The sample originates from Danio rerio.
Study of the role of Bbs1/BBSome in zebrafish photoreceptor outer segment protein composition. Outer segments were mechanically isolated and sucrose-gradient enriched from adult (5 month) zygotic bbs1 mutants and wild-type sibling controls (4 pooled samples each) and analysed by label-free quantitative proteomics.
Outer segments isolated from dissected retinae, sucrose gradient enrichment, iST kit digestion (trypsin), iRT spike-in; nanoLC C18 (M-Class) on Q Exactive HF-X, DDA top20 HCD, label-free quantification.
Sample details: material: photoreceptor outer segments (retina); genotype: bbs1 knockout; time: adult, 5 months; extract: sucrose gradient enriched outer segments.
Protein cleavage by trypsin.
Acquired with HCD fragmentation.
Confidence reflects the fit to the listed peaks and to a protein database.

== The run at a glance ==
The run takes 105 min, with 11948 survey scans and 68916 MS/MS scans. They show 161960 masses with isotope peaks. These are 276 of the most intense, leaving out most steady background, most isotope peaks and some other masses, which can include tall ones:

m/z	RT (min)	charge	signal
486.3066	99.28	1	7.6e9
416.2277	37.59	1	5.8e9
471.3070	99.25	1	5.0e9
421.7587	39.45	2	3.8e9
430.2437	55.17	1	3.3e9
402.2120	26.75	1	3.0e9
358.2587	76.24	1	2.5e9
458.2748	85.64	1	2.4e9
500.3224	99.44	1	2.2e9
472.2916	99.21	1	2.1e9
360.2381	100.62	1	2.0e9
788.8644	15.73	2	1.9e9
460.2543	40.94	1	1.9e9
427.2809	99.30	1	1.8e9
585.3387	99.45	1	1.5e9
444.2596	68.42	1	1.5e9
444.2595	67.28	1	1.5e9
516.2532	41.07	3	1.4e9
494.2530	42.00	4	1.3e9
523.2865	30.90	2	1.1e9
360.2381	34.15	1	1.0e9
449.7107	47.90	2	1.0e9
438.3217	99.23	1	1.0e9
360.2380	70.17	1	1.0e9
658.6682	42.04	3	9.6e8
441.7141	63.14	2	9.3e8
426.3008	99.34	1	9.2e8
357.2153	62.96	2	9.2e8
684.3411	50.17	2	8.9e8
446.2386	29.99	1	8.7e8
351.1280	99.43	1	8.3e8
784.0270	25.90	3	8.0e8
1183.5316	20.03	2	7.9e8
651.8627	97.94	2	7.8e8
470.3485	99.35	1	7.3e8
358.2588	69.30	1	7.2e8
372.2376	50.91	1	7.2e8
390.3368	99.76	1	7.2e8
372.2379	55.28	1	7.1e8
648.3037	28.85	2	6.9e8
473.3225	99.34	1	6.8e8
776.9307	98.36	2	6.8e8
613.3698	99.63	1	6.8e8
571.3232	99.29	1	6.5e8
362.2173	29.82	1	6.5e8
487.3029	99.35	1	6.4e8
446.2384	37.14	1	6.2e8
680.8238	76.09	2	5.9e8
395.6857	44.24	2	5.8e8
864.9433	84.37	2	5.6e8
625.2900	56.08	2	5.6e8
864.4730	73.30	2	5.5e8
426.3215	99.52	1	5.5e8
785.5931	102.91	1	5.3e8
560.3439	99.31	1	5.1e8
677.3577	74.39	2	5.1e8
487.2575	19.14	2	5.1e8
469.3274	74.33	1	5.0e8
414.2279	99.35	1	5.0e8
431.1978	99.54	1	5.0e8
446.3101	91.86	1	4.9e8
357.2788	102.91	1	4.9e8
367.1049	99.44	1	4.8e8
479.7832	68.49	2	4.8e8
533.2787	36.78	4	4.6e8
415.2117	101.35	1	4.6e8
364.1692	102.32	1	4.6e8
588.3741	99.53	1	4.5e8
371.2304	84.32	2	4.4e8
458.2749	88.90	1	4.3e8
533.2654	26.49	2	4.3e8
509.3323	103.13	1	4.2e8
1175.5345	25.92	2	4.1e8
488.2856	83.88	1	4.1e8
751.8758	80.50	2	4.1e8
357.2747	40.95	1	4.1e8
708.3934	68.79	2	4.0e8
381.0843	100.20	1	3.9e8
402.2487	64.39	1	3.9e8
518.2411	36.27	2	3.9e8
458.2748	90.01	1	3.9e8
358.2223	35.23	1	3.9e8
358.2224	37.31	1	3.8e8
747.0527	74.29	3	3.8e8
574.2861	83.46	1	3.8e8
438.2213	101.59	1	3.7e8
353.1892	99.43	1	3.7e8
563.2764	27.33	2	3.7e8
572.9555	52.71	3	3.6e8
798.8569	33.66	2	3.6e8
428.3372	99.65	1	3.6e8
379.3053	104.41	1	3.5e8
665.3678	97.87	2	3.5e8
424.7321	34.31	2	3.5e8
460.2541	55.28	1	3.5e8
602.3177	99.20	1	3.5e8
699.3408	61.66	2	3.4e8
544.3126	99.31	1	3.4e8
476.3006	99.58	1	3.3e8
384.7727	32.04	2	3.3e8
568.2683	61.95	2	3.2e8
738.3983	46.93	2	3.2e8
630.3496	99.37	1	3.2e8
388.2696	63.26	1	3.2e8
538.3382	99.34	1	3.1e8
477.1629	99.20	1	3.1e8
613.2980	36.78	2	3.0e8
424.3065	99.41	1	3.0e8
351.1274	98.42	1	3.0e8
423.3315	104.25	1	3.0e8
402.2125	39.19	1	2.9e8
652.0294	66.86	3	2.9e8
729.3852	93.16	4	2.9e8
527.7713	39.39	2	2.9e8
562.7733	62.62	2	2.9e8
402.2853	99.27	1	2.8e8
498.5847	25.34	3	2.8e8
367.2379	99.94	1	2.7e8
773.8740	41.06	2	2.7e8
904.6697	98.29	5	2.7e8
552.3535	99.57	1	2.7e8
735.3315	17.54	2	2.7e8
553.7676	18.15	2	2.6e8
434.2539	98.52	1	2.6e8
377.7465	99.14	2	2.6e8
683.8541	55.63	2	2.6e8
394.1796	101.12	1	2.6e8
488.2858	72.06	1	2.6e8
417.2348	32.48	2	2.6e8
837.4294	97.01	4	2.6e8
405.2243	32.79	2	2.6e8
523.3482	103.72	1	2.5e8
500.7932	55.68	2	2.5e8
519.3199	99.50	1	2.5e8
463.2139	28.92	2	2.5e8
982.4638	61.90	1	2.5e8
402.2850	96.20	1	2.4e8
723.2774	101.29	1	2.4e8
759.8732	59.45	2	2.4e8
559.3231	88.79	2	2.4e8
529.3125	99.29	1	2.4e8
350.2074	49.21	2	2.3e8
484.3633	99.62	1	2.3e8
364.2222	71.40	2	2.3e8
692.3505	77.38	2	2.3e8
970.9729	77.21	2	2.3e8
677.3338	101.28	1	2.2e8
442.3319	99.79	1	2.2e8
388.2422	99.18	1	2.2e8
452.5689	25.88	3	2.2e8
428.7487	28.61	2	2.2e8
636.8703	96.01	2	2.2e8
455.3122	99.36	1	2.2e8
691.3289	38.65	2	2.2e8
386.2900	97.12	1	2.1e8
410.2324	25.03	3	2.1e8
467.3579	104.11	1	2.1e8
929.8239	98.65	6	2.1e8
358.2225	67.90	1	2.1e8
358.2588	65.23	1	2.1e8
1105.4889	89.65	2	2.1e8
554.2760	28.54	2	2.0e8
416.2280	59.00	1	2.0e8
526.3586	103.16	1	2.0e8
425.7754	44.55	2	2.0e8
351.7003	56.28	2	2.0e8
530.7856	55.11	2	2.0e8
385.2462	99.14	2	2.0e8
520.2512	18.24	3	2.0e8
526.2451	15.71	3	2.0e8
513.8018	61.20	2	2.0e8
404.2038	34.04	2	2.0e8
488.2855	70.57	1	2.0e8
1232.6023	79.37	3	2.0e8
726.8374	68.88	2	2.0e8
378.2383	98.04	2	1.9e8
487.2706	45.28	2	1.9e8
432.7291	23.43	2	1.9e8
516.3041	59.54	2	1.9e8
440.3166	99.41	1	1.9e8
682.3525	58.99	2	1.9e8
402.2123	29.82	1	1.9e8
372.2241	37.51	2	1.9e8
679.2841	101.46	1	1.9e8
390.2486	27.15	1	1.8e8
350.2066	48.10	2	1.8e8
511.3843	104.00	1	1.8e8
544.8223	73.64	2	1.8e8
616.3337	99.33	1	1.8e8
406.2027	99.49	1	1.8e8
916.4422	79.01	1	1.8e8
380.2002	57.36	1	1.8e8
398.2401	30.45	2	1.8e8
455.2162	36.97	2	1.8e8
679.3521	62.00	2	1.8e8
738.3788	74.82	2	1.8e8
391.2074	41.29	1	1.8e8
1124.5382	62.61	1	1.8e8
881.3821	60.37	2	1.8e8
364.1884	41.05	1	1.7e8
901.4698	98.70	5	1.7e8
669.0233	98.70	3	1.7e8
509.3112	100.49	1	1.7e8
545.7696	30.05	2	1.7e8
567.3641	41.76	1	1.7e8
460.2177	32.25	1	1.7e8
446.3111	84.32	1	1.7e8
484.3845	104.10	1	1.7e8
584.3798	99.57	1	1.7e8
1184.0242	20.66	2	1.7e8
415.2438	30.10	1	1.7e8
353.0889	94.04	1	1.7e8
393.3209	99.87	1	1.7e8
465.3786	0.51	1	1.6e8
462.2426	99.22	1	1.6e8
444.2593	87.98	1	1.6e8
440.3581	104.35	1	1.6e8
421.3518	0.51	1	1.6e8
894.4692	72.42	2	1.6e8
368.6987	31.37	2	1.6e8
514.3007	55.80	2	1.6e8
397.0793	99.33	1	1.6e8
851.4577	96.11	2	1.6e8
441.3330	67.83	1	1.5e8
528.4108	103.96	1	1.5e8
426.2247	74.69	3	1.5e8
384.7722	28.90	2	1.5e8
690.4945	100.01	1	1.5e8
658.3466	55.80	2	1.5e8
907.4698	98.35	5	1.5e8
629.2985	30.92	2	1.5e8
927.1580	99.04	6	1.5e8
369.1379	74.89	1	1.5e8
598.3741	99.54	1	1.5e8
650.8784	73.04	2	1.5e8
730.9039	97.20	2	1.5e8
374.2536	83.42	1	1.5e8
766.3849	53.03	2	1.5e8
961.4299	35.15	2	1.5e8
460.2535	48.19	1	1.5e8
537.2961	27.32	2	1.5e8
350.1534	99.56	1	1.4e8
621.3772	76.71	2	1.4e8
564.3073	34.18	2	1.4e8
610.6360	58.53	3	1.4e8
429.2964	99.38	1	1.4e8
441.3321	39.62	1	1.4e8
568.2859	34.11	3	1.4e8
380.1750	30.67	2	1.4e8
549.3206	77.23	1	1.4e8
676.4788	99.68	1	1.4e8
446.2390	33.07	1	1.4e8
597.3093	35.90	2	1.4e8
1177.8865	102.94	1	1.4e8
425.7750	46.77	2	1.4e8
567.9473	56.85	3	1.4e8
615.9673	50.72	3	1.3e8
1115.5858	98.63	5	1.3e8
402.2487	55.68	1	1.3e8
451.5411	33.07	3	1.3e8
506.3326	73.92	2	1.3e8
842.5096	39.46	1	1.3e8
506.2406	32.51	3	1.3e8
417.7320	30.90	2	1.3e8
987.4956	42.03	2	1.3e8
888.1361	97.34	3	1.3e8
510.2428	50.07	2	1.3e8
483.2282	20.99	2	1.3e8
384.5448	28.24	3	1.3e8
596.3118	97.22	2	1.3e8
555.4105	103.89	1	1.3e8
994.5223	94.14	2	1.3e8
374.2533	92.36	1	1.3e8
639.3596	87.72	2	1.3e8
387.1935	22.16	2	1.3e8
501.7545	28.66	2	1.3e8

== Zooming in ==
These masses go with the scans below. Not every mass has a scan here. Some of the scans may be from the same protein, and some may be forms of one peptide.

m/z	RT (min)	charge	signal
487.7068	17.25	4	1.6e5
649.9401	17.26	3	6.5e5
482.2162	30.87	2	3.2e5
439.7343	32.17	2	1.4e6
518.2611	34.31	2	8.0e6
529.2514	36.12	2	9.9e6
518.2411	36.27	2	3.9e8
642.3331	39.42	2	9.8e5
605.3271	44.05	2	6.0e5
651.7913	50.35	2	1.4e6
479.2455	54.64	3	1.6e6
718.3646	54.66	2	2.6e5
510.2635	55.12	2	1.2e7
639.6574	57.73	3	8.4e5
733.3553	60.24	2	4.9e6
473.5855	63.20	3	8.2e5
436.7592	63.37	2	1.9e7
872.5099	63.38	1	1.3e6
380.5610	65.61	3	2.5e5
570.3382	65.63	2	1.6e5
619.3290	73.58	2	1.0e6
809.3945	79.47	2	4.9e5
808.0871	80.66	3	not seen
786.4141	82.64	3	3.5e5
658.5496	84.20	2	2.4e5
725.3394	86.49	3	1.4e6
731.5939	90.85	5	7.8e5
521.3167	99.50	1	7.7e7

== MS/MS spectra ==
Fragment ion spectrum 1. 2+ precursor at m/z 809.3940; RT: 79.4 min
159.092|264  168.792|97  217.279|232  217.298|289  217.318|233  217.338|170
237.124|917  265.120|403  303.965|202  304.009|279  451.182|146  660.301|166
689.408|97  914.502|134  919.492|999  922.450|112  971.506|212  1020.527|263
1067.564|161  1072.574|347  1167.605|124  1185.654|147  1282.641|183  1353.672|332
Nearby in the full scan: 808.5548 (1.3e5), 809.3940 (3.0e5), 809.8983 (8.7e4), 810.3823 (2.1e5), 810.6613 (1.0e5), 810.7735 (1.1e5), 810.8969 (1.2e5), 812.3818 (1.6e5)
Ion assignments: [(919.492, "y8"), (237.124, "a2"), (265.120, "b2"), (1353.672, "y12"), (1020.527, "y9"), (1282.641, "y11"), (660.301, "int PQATFD"), (451.182, "b4"), (1167.605, "y10")]
Peptide call: TYADFTPQATFDIK (0.90)

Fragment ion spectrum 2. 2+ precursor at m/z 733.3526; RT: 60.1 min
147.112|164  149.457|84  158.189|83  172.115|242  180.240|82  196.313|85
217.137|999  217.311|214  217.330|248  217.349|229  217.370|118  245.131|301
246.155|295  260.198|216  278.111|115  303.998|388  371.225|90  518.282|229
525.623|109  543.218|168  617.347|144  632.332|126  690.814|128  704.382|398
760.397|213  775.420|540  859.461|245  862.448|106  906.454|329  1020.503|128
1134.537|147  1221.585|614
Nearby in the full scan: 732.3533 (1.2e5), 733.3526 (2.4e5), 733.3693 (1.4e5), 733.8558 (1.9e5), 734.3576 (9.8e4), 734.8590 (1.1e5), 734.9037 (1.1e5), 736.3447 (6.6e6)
Ion assignments: [(217.137, "a2"), (1221.585, "y11"), (775.420, "y7"), (704.382, "y6"), (906.454, "y8"), (245.131, "b2"), (518.282, "y4"), (260.198, "y2"), (543.218, "b5-17"), (147.112, "y1"), (1134.537, "y10"), (617.347, "y5"), (1020.503, "y9"), (371.225, "y3-18")]
Peptide call: MLSNNMASVEELK (0.99)

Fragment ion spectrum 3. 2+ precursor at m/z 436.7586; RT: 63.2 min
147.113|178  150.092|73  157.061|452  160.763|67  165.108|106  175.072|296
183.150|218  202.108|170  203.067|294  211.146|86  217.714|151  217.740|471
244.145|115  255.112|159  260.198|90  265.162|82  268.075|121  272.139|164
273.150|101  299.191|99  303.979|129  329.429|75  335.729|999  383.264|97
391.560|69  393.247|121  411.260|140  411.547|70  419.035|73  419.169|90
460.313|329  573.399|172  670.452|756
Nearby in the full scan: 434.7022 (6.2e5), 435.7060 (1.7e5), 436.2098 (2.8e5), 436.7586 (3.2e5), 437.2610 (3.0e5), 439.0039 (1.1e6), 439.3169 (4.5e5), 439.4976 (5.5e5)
Ion assignments: [(335.729, "y6^2+"), (670.452, "y6"), (460.313, "y4"), (175.072, "a2"), (203.067, "b2"), (183.150, "int PI-28"), (147.113, "y1"), (573.399, "y5"), (411.260, "int PISL"), (393.247, "y7^2+"), (260.198, "y2"), (211.146, "int PI")]
Peptide call: SDPISLLK (0.99)

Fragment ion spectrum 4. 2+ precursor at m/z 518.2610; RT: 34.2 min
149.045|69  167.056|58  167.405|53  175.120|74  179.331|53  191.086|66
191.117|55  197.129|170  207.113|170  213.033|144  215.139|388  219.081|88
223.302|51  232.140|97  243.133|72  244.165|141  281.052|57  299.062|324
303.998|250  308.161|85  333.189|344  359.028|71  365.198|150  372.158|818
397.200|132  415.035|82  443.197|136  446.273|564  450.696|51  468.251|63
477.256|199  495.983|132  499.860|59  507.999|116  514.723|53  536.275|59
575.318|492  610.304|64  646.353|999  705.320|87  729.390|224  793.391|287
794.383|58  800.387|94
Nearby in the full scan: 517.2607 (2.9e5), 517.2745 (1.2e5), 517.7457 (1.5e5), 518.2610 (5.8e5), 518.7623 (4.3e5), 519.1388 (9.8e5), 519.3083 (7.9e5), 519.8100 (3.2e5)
Ion assignments: [(646.353, "y6"), (372.158, "b3-18"), (446.273, "y4"), (575.318, "y5"), (215.139, "a2"), (333.189, "y3"), (793.391, "y7"), (729.390, "y7-64"), (365.198, "y7-64^2+"), (443.197, "b4-18"), (397.200, "y7^2+"), (232.140, "y2"), (219.081, "int M(ox)A"), (175.120, "y1"), (243.133, "b2"), (191.086, "int M(ox)A-28")]
Peptide call: EIM(ox)AELTGR (0.99)

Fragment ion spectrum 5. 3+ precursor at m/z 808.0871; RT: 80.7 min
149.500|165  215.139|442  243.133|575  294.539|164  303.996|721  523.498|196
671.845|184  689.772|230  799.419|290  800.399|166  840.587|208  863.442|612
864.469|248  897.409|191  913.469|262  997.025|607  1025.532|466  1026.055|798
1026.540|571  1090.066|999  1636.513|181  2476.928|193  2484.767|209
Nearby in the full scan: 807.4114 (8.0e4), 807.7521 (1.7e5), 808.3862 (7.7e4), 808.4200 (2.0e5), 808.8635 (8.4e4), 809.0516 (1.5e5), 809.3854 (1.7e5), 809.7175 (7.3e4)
Ion assignments: [(1090.066, "y19^2+"), (863.442, "y14^2+"), (997.025, "y17^2+"), (243.133, "b2"), (1025.532, "y18^2+"), (215.139, "a2"), (799.419, "y6")]
Peptide call: LEEGPAVQAVLTREEGLQYYR as its M+1 isotope (0.90)

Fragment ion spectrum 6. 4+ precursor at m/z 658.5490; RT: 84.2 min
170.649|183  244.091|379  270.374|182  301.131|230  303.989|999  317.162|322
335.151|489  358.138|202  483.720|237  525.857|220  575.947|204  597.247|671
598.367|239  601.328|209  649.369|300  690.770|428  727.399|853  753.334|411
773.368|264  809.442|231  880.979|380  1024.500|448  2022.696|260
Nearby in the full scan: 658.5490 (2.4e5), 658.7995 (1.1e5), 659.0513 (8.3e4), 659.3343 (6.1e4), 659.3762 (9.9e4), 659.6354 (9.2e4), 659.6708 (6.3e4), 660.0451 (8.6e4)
Ion assignments: [(597.247, "y4"), (335.151, "y2"), (753.334, "y6"), (773.368, "b13-18^2+"), (301.131, "b2")]
Peptide call: HYTTDFIHNLYSAEGQGVFDC(cam)R as its M+1 isotope (0.60); or other (0.40)

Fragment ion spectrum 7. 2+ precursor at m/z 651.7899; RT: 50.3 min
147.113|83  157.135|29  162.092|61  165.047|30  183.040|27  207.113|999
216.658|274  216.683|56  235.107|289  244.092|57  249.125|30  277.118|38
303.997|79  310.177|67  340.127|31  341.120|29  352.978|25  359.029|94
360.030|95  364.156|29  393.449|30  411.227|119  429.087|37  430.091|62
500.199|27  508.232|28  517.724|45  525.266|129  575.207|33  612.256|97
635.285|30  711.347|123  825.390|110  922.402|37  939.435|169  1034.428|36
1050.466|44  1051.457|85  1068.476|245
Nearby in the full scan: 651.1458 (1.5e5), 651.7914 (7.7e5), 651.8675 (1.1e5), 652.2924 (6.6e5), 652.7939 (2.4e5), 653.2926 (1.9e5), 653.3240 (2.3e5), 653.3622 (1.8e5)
Ion assignments: [(207.113, "a2"), (235.107, "b2"), (1068.476, "y8"), (939.435, "y7"), (525.266, "y4"), (711.347, "y5"), (411.227, "y3"), (825.390, "y6"), (1051.457, "y8-17"), (147.113, "y1"), (310.177, "y2"), (244.092, "int EN"), (1050.466, "y8-18"), (277.118, "int FE"), (922.402, "y7-17"), (575.207, "b5-17"), (249.125, "int FE-28")]
Peptide call: SFENNWNTYK (0.99)

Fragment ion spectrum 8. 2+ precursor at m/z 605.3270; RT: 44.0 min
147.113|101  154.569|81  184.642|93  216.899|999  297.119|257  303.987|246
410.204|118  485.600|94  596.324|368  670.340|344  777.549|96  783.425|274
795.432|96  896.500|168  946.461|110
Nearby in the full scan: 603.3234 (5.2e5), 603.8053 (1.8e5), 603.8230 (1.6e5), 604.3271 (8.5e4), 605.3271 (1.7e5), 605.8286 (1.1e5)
Ion assignments: [(596.324, "prec-18^2+"), (670.340, "y6"), (783.425, "y7"), (297.119, "b3-17"), (896.500, "y8"), (410.204, "b4-17"), (946.461, "b9-18"), (147.113, "y1")]
Peptide call: QGQLISSSYVK (0.90)

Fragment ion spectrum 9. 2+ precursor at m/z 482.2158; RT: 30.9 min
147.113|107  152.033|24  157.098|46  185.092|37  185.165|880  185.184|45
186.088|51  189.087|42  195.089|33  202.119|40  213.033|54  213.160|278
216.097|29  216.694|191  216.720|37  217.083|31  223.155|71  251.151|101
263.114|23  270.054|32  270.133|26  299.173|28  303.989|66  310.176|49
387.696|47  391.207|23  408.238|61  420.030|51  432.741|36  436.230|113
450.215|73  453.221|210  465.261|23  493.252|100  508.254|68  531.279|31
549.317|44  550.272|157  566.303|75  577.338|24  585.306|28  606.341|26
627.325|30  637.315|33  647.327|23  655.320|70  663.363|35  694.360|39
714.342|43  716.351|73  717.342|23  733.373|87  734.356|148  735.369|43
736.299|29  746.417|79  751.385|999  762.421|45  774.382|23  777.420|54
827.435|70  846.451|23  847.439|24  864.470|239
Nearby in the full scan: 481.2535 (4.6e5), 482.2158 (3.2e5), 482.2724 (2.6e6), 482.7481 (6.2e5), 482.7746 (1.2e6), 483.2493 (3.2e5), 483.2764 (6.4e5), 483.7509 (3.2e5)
Ion assignments: [(147.113, "y1"), (450.215, "prec-64^2+"), (387.696, "y6^2+"), (637.315, "y5"), (263.114, "b2-64"), (774.382, "y6")]
Peptide call: (ac)-M(ox)HVDFEK (0.90)
Likely also present: HLEQFYK [z=2] - b2 251.151, y2 310.176, b4 508.254, y4 585.306, b5 655.320, y5 714.342, y6 827.435

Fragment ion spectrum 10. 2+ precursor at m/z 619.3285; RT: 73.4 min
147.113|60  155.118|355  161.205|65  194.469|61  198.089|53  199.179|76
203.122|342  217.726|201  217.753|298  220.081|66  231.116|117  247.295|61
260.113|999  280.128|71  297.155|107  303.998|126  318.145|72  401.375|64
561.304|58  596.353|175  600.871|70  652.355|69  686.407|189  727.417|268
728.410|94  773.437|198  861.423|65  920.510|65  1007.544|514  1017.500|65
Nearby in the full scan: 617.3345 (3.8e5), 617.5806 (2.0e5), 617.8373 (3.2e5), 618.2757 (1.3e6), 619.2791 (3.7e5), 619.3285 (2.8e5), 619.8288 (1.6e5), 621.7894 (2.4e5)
Ion assignments: [(1007.544, "y9"), (203.122, "a2"), (773.437, "y7"), (686.407, "y6"), (231.116, "b2"), (318.145, "b3"), (920.510, "y8"), (147.113, "y1")]
Peptide call: VMSFSPVTELK (0.99)

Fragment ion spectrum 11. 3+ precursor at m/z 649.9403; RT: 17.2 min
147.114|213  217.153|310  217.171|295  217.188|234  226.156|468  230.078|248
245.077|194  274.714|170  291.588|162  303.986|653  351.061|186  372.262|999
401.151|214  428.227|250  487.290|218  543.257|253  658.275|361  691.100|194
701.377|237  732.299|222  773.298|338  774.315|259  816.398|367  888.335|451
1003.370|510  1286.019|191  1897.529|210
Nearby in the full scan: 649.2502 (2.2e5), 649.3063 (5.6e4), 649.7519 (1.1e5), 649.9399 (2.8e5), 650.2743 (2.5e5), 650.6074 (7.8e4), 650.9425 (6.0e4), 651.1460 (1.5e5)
Ion assignments: [(372.262, "y3"), (1003.370, "b9"), (226.156, "int PK"), (888.335, "b8"), (816.398, "y7"), (658.275, "b6"), (773.298, "b7"), (543.257, "b5"), (428.227, "b4"), (701.377, "y6"), (487.290, "y4"), (147.114, "y1"), (245.077, "int ED")]
Peptide call: RAAEDDDDDEDDVDPKK (0.99)

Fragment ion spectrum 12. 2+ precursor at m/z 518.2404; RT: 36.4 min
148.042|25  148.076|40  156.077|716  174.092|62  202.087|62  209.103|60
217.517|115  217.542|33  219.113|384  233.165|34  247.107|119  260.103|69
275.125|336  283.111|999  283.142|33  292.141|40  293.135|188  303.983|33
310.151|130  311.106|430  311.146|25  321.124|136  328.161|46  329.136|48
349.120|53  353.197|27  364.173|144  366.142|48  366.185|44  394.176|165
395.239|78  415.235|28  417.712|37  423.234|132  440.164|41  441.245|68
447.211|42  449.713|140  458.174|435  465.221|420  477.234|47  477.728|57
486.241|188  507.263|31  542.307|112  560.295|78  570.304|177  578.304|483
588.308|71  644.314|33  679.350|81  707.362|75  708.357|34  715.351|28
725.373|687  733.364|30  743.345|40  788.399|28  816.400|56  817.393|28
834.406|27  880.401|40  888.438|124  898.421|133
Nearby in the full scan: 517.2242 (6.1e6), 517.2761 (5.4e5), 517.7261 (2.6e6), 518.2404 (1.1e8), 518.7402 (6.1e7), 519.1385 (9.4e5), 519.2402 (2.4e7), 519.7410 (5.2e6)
Ion assignments: -
Peptide call: unidentified

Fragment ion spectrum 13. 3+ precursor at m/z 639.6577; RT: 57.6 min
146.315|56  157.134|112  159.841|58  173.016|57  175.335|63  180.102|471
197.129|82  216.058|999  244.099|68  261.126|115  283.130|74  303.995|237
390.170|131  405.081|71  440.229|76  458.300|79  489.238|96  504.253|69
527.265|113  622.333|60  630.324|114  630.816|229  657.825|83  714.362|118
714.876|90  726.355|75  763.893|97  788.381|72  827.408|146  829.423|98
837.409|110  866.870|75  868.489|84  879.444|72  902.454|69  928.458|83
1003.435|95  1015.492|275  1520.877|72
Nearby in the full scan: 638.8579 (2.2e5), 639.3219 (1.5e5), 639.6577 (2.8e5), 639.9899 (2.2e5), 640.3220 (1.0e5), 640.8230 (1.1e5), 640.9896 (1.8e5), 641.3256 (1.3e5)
Ion assignments: [(1015.492, "y9"), (827.408, "y7"), (390.170, "b3"), (714.362, "y13^2+"), (261.126, "b2"), (527.265, "y4"), (763.893, "y14^2+"), (489.238, "b4"), (657.825, "y12^2+"), (928.458, "y8"), (197.129, "b2-64"), (440.229, "y3"), (726.355, "y6"), (788.381, "b7")]
Peptide call: IM(ox)EVIDAISTTAQSHQR as its M+1 isotope (0.99)

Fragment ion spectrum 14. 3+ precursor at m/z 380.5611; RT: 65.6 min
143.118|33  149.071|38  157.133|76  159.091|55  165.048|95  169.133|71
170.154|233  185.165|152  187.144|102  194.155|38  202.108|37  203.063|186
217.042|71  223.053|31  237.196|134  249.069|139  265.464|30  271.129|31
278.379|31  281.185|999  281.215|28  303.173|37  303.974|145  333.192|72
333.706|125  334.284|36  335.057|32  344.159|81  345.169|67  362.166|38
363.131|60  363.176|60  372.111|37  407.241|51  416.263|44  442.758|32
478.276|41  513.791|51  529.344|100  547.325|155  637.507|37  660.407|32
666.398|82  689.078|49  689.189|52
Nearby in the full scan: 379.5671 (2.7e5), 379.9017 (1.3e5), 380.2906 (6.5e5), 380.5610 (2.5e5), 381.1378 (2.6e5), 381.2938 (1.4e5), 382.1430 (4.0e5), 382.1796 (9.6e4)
Ion assignments: [(333.706, "y5^2+"), (529.344, "y4"), (666.398, "y5"), (157.133, "a2"), (407.241, "y6^2+"), (513.791, "y9^2+"), (416.263, "y3"), (478.276, "y8^2+"), (303.173, "y2"), (442.758, "y7^2+")]
Peptide call: LAAAFHLLQR (0.99)

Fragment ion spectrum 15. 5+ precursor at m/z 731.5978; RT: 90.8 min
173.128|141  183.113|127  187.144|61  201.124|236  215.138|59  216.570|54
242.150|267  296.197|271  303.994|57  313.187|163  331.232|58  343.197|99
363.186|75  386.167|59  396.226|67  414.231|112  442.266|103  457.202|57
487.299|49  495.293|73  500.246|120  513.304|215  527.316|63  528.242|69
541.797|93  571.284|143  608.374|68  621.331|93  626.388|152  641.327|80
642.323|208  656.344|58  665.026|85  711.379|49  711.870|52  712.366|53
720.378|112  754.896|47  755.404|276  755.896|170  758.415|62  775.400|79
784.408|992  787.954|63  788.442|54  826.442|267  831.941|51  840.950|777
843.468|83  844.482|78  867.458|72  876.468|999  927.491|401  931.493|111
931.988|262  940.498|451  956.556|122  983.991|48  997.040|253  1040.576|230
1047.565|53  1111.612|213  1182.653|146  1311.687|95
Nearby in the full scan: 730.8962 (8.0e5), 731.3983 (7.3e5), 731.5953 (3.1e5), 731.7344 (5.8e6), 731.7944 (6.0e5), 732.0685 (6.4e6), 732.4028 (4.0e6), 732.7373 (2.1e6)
Ion assignments: -
Peptide call: none found

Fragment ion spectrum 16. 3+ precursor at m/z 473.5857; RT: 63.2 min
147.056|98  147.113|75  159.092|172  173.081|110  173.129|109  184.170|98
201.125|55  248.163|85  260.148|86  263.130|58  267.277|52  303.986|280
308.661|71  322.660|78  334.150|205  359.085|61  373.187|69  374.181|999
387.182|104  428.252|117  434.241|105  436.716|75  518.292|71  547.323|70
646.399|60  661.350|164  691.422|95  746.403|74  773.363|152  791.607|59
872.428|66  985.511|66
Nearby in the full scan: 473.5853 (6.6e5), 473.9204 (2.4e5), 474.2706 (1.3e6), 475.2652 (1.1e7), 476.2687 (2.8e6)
Ion assignments: [(159.092, "immonium W"), (661.350, "y10^2+"), (773.363, "b6"), (434.241, "y3"), (387.182, "b6^2+"), (248.163, "y2"), (322.660, "b5^2+"), (147.113, "y1"), (436.716, "b7^2+"), (547.323, "y4"), (985.511, "b8"), (872.428, "b7"), (646.399, "y5")]
Peptide call: PNRFEEVIWTK (0.99)

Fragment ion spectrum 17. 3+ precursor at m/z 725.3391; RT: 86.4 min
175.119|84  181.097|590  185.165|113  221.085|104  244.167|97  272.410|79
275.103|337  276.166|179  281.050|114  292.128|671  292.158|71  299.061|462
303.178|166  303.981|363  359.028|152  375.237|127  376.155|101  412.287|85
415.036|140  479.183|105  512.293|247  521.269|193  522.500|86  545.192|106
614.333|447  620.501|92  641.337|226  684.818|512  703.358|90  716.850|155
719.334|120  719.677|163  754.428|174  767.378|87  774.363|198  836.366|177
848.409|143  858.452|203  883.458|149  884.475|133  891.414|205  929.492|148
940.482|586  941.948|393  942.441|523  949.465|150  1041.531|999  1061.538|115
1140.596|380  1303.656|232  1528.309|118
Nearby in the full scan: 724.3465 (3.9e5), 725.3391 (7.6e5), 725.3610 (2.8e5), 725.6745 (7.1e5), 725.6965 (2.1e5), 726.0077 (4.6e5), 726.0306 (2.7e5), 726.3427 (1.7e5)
Ion assignments: [(1041.531, "y9"), (292.128, "b2"), (940.482, "y8"), (941.948, "y16^2+"), (1140.596, "y10"), (275.103, "b2-17"), (512.293, "y4"), (1303.656, "y11"), (641.337, "y5"), (891.414, "y15^2+"), (774.363, "y13^2+"), (521.269, "y9^2+"), (276.166, "y2"), (754.428, "y6"), (716.850, "y12^2+"), (883.458, "y7"), (375.237, "y3"), (719.334, "prec-18^3+"), (376.155, "b3-17"), (175.119, "y1")]
Peptide call: YQTSFDEYVTGEIEHVTR (0.99)

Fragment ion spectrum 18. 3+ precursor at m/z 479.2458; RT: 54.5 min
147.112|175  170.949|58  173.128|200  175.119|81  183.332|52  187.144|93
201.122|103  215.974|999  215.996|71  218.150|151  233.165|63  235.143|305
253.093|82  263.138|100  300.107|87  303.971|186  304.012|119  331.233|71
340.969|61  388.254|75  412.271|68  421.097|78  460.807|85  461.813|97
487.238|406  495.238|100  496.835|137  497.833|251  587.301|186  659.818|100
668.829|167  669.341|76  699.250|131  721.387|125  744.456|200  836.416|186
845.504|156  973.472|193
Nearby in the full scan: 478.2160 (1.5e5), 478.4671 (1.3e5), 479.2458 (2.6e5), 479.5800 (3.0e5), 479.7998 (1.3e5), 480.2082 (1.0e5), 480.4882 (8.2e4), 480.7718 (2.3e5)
Ion assignments: [(487.238, "y9^2+"), (235.143, "a2"), (973.472, "y9"), (836.416, "y8"), (587.301, "y11^2+"), (147.112, "y1"), (668.829, "y12^2+"), (218.150, "y2"), (721.387, "y7"), (201.122, "y2-17"), (263.138, "b2"), (659.818, "y12-18^2+"), (388.254, "y4"), (331.233, "y3")]
Peptide call: VYTVHDGFEGLAK (0.99)

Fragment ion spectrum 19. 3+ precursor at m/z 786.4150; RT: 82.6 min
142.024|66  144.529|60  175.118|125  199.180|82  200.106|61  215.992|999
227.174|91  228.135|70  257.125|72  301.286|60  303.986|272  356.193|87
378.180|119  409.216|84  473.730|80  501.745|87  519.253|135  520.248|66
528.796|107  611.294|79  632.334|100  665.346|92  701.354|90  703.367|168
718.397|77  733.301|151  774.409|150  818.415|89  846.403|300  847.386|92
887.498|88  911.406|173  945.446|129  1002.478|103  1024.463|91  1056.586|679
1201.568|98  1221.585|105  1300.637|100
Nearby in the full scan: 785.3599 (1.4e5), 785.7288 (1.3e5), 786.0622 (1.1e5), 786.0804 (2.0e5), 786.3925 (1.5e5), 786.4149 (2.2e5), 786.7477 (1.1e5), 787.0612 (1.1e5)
Ion assignments: [(1056.586, "y11"), (846.403, "b8"), (733.301, "b7"), (945.446, "b9"), (378.180, "y3"), (528.796, "y11^2+"), (1002.478, "b10"), (1300.637, "b13"), (1201.568, "b12"), (701.354, "y7-17"), (356.193, "int VGAQ"), (501.745, "b10^2+"), (718.397, "y7"), (257.125, "int GAQ"), (228.135, "int VGA")]
Peptide call: HFYGGNGIVGAQVPLGAGVALAC(cam)K as its M+1 isotope (0.90)

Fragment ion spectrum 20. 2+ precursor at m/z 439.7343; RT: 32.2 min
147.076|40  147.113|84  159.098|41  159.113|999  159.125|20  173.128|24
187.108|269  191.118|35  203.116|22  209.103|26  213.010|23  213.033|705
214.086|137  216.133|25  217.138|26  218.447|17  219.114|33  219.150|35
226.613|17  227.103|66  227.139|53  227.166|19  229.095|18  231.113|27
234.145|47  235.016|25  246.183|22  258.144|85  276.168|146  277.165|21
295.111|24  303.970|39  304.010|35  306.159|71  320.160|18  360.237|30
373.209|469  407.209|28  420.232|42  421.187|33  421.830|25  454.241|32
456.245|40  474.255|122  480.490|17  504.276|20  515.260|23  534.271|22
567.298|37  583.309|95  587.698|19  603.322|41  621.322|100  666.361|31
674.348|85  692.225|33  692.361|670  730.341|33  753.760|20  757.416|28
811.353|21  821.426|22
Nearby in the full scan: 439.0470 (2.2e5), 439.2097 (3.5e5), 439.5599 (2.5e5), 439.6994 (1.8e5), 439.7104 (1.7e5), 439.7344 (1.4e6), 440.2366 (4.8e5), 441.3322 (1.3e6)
Ion assignments: [(159.113, "a2"), (692.361, "y6"), (373.209, "y3"), (187.108, "b2"), (474.255, "y4"), (621.322, "y5"), (258.144, "b3"), (674.348, "y6-18"), (147.113, "y1"), (227.103, "int PE"), (456.245, "y4-18"), (191.118, "int AF-28"), (219.114, "int AF"), (320.160, "int AFT")]
Peptide call: SVAFTPEK (0.99)

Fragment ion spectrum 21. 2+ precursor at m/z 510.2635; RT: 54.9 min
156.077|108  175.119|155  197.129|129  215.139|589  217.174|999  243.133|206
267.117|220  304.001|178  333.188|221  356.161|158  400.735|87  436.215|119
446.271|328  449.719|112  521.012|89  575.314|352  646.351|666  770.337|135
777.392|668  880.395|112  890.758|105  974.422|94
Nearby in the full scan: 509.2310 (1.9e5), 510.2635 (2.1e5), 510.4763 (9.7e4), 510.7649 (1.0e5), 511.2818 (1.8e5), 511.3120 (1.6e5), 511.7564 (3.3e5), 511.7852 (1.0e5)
Against scan 4, this peptide measures about 15.99 Da lighter. Recurring here: that scan's b2, y1, y3, y4, y5 and y6. Shifted by that mass: that scan's y7 to 777.392.
Ion assignments: [(777.392, "y7"), (646.351, "y6"), (215.139, "a2"), (575.314, "y5"), (446.271, "y4"), (333.188, "y3"), (243.133, "b2"), (356.161, "b3-18"), (175.119, "y1")]
Peptide call: EIMAELTGR (0.99)

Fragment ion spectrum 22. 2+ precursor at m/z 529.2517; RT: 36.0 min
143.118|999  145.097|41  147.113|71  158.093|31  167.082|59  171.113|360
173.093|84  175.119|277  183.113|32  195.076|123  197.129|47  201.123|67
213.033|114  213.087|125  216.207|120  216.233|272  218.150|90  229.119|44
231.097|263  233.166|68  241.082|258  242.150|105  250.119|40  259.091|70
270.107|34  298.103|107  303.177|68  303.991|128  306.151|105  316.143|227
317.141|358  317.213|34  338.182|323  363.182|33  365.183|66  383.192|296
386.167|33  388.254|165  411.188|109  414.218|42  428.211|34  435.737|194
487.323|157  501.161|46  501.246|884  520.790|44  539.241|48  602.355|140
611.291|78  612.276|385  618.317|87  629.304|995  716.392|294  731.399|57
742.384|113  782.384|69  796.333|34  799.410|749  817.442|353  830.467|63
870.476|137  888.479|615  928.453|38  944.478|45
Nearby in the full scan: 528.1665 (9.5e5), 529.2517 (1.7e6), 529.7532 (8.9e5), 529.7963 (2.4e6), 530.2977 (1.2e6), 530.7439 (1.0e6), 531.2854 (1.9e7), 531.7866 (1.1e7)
Ion assignments: [(143.118, "int GL-28"), (629.304, "y4"), (501.246, "y3"), (799.410, "y6"), (612.276, "y4-17"), (171.113, "int GL"), (338.182, "y2"), (175.119, "y1"), (231.097, "a2"), (241.082, "b2-18"), (742.384, "y5"), (411.188, "b4-18"), (298.103, "b3-18"), (242.150, "int LQ"), (611.291, "y4-18"), (259.091, "b2"), (782.384, "y6-17"), (539.241, "b5-18"), (928.453, "y7"), (428.211, "int EGLQ"), (363.182, "y5-17^2+"), (158.093, "y1-17")]
Peptide call: EEGLQYYR (0.99)

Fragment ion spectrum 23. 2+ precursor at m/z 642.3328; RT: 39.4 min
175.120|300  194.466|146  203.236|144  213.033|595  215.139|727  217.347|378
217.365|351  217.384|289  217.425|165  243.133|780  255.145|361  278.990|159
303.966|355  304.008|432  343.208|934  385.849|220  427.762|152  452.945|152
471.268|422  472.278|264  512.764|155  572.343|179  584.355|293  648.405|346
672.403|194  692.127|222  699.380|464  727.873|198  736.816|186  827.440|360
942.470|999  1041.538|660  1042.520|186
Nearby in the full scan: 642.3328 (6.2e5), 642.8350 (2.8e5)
Ion assignments: [(942.470, "y8"), (343.208, "y3"), (243.133, "b2"), (215.139, "a2"), (1041.538, "y9"), (699.380, "y6"), (471.268, "y4"), (827.440, "y7"), (175.120, "y1"), (584.355, "y5"), (512.764, "y9-17^2+")]
Peptide call: ELVDQDIQPAR (0.99)

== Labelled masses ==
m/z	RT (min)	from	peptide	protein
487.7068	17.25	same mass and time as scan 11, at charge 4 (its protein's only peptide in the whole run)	RAAEDDDDDEDDVDPKK	ptmaa (rests on one peptide)
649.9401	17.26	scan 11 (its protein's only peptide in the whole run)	RAAEDDDDDEDDVDPKK	ptmaa (rests on one peptide)
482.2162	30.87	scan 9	(ac)-M(ox)HVDFEK	pfklb
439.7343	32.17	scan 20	SVAFTPEK	b2m
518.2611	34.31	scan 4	EIM(ox)AELTGR	pdha1a
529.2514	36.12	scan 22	EEGLQYYR	pdha1a
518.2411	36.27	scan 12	unassigned	-
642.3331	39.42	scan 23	ELVDQDIQPAR	nlgn2a
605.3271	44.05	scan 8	QGQLISSSYVK	pfklb
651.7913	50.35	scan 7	SFENNWNTYK	pfklb
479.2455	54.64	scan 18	VYTVHDGFEGLAK	pfklb
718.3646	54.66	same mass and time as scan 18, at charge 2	VYTVHDGFEGLAK	pfklb
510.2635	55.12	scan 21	EIMAELTGR	pdha1a
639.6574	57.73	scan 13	IM(ox)EVIDAISTTAQSHQR as its M+1 isotope	pfklb
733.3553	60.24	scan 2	MLSNNMASVEELK	pdha1a
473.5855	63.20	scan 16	PNRFEEVIWTK	nlgn2a
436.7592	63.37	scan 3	SDPISLLK	pdha1a
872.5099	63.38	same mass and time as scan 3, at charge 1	SDPISLLK	pdha1a
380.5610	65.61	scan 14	LAAAFHLLQR	pfklb
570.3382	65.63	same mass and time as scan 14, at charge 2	LAAAFHLLQR	pfklb
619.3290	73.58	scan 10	VMSFSPVTELK	pfklb
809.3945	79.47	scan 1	TYADFTPQATFDIK	pdha1a
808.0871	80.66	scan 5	LEEGPAVQAVLTREEGLQYYR as its M+1 isotope	pdha1a
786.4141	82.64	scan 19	HFYGGNGIVGAQVPLGAGVALAC(cam)K as its M+1 isotope	pdha1a
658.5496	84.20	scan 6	HYTTDFIHNLYSAEGQGVFDC(cam)R as its M+1 isotope (uncertain)	pfklb, if the peptide is right
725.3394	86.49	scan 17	YQTSFDEYVTGEIEHVTR	pfklb
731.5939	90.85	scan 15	unassigned	-
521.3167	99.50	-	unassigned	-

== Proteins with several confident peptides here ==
- Scans 1, 2, 3, 4, 5, 19, 21 and 22: 7 peptides of Pyruvate dehydrogenase E1 subunit alpha 1a isoform X1 (pdha1a, A0AC58JI97). These scans cover residues 240-253, 260-280, 347-355, 373-396, 528-535 and 538-550 of its 604 residues.
- Scans 7, 8, 9, 10, 13, 14, 17 and 18: 8 peptides of ATP-dependent 6-phosphofructokinase (pfklb, A0A0R4ID68). These scans cover residues 1-7, 98-107, 184-200, 269-279, 376-385, 431-443, 715-725 and 753-770 of its 779 residues. Scan 6 may belong here too.
- Scans 16 and 23: 2 peptides of Neuroligin-2a isoform X1 (nlgn2a, A0AC58FZ96). These scans cover residues 342-352 and 569-579 of its 828 residues.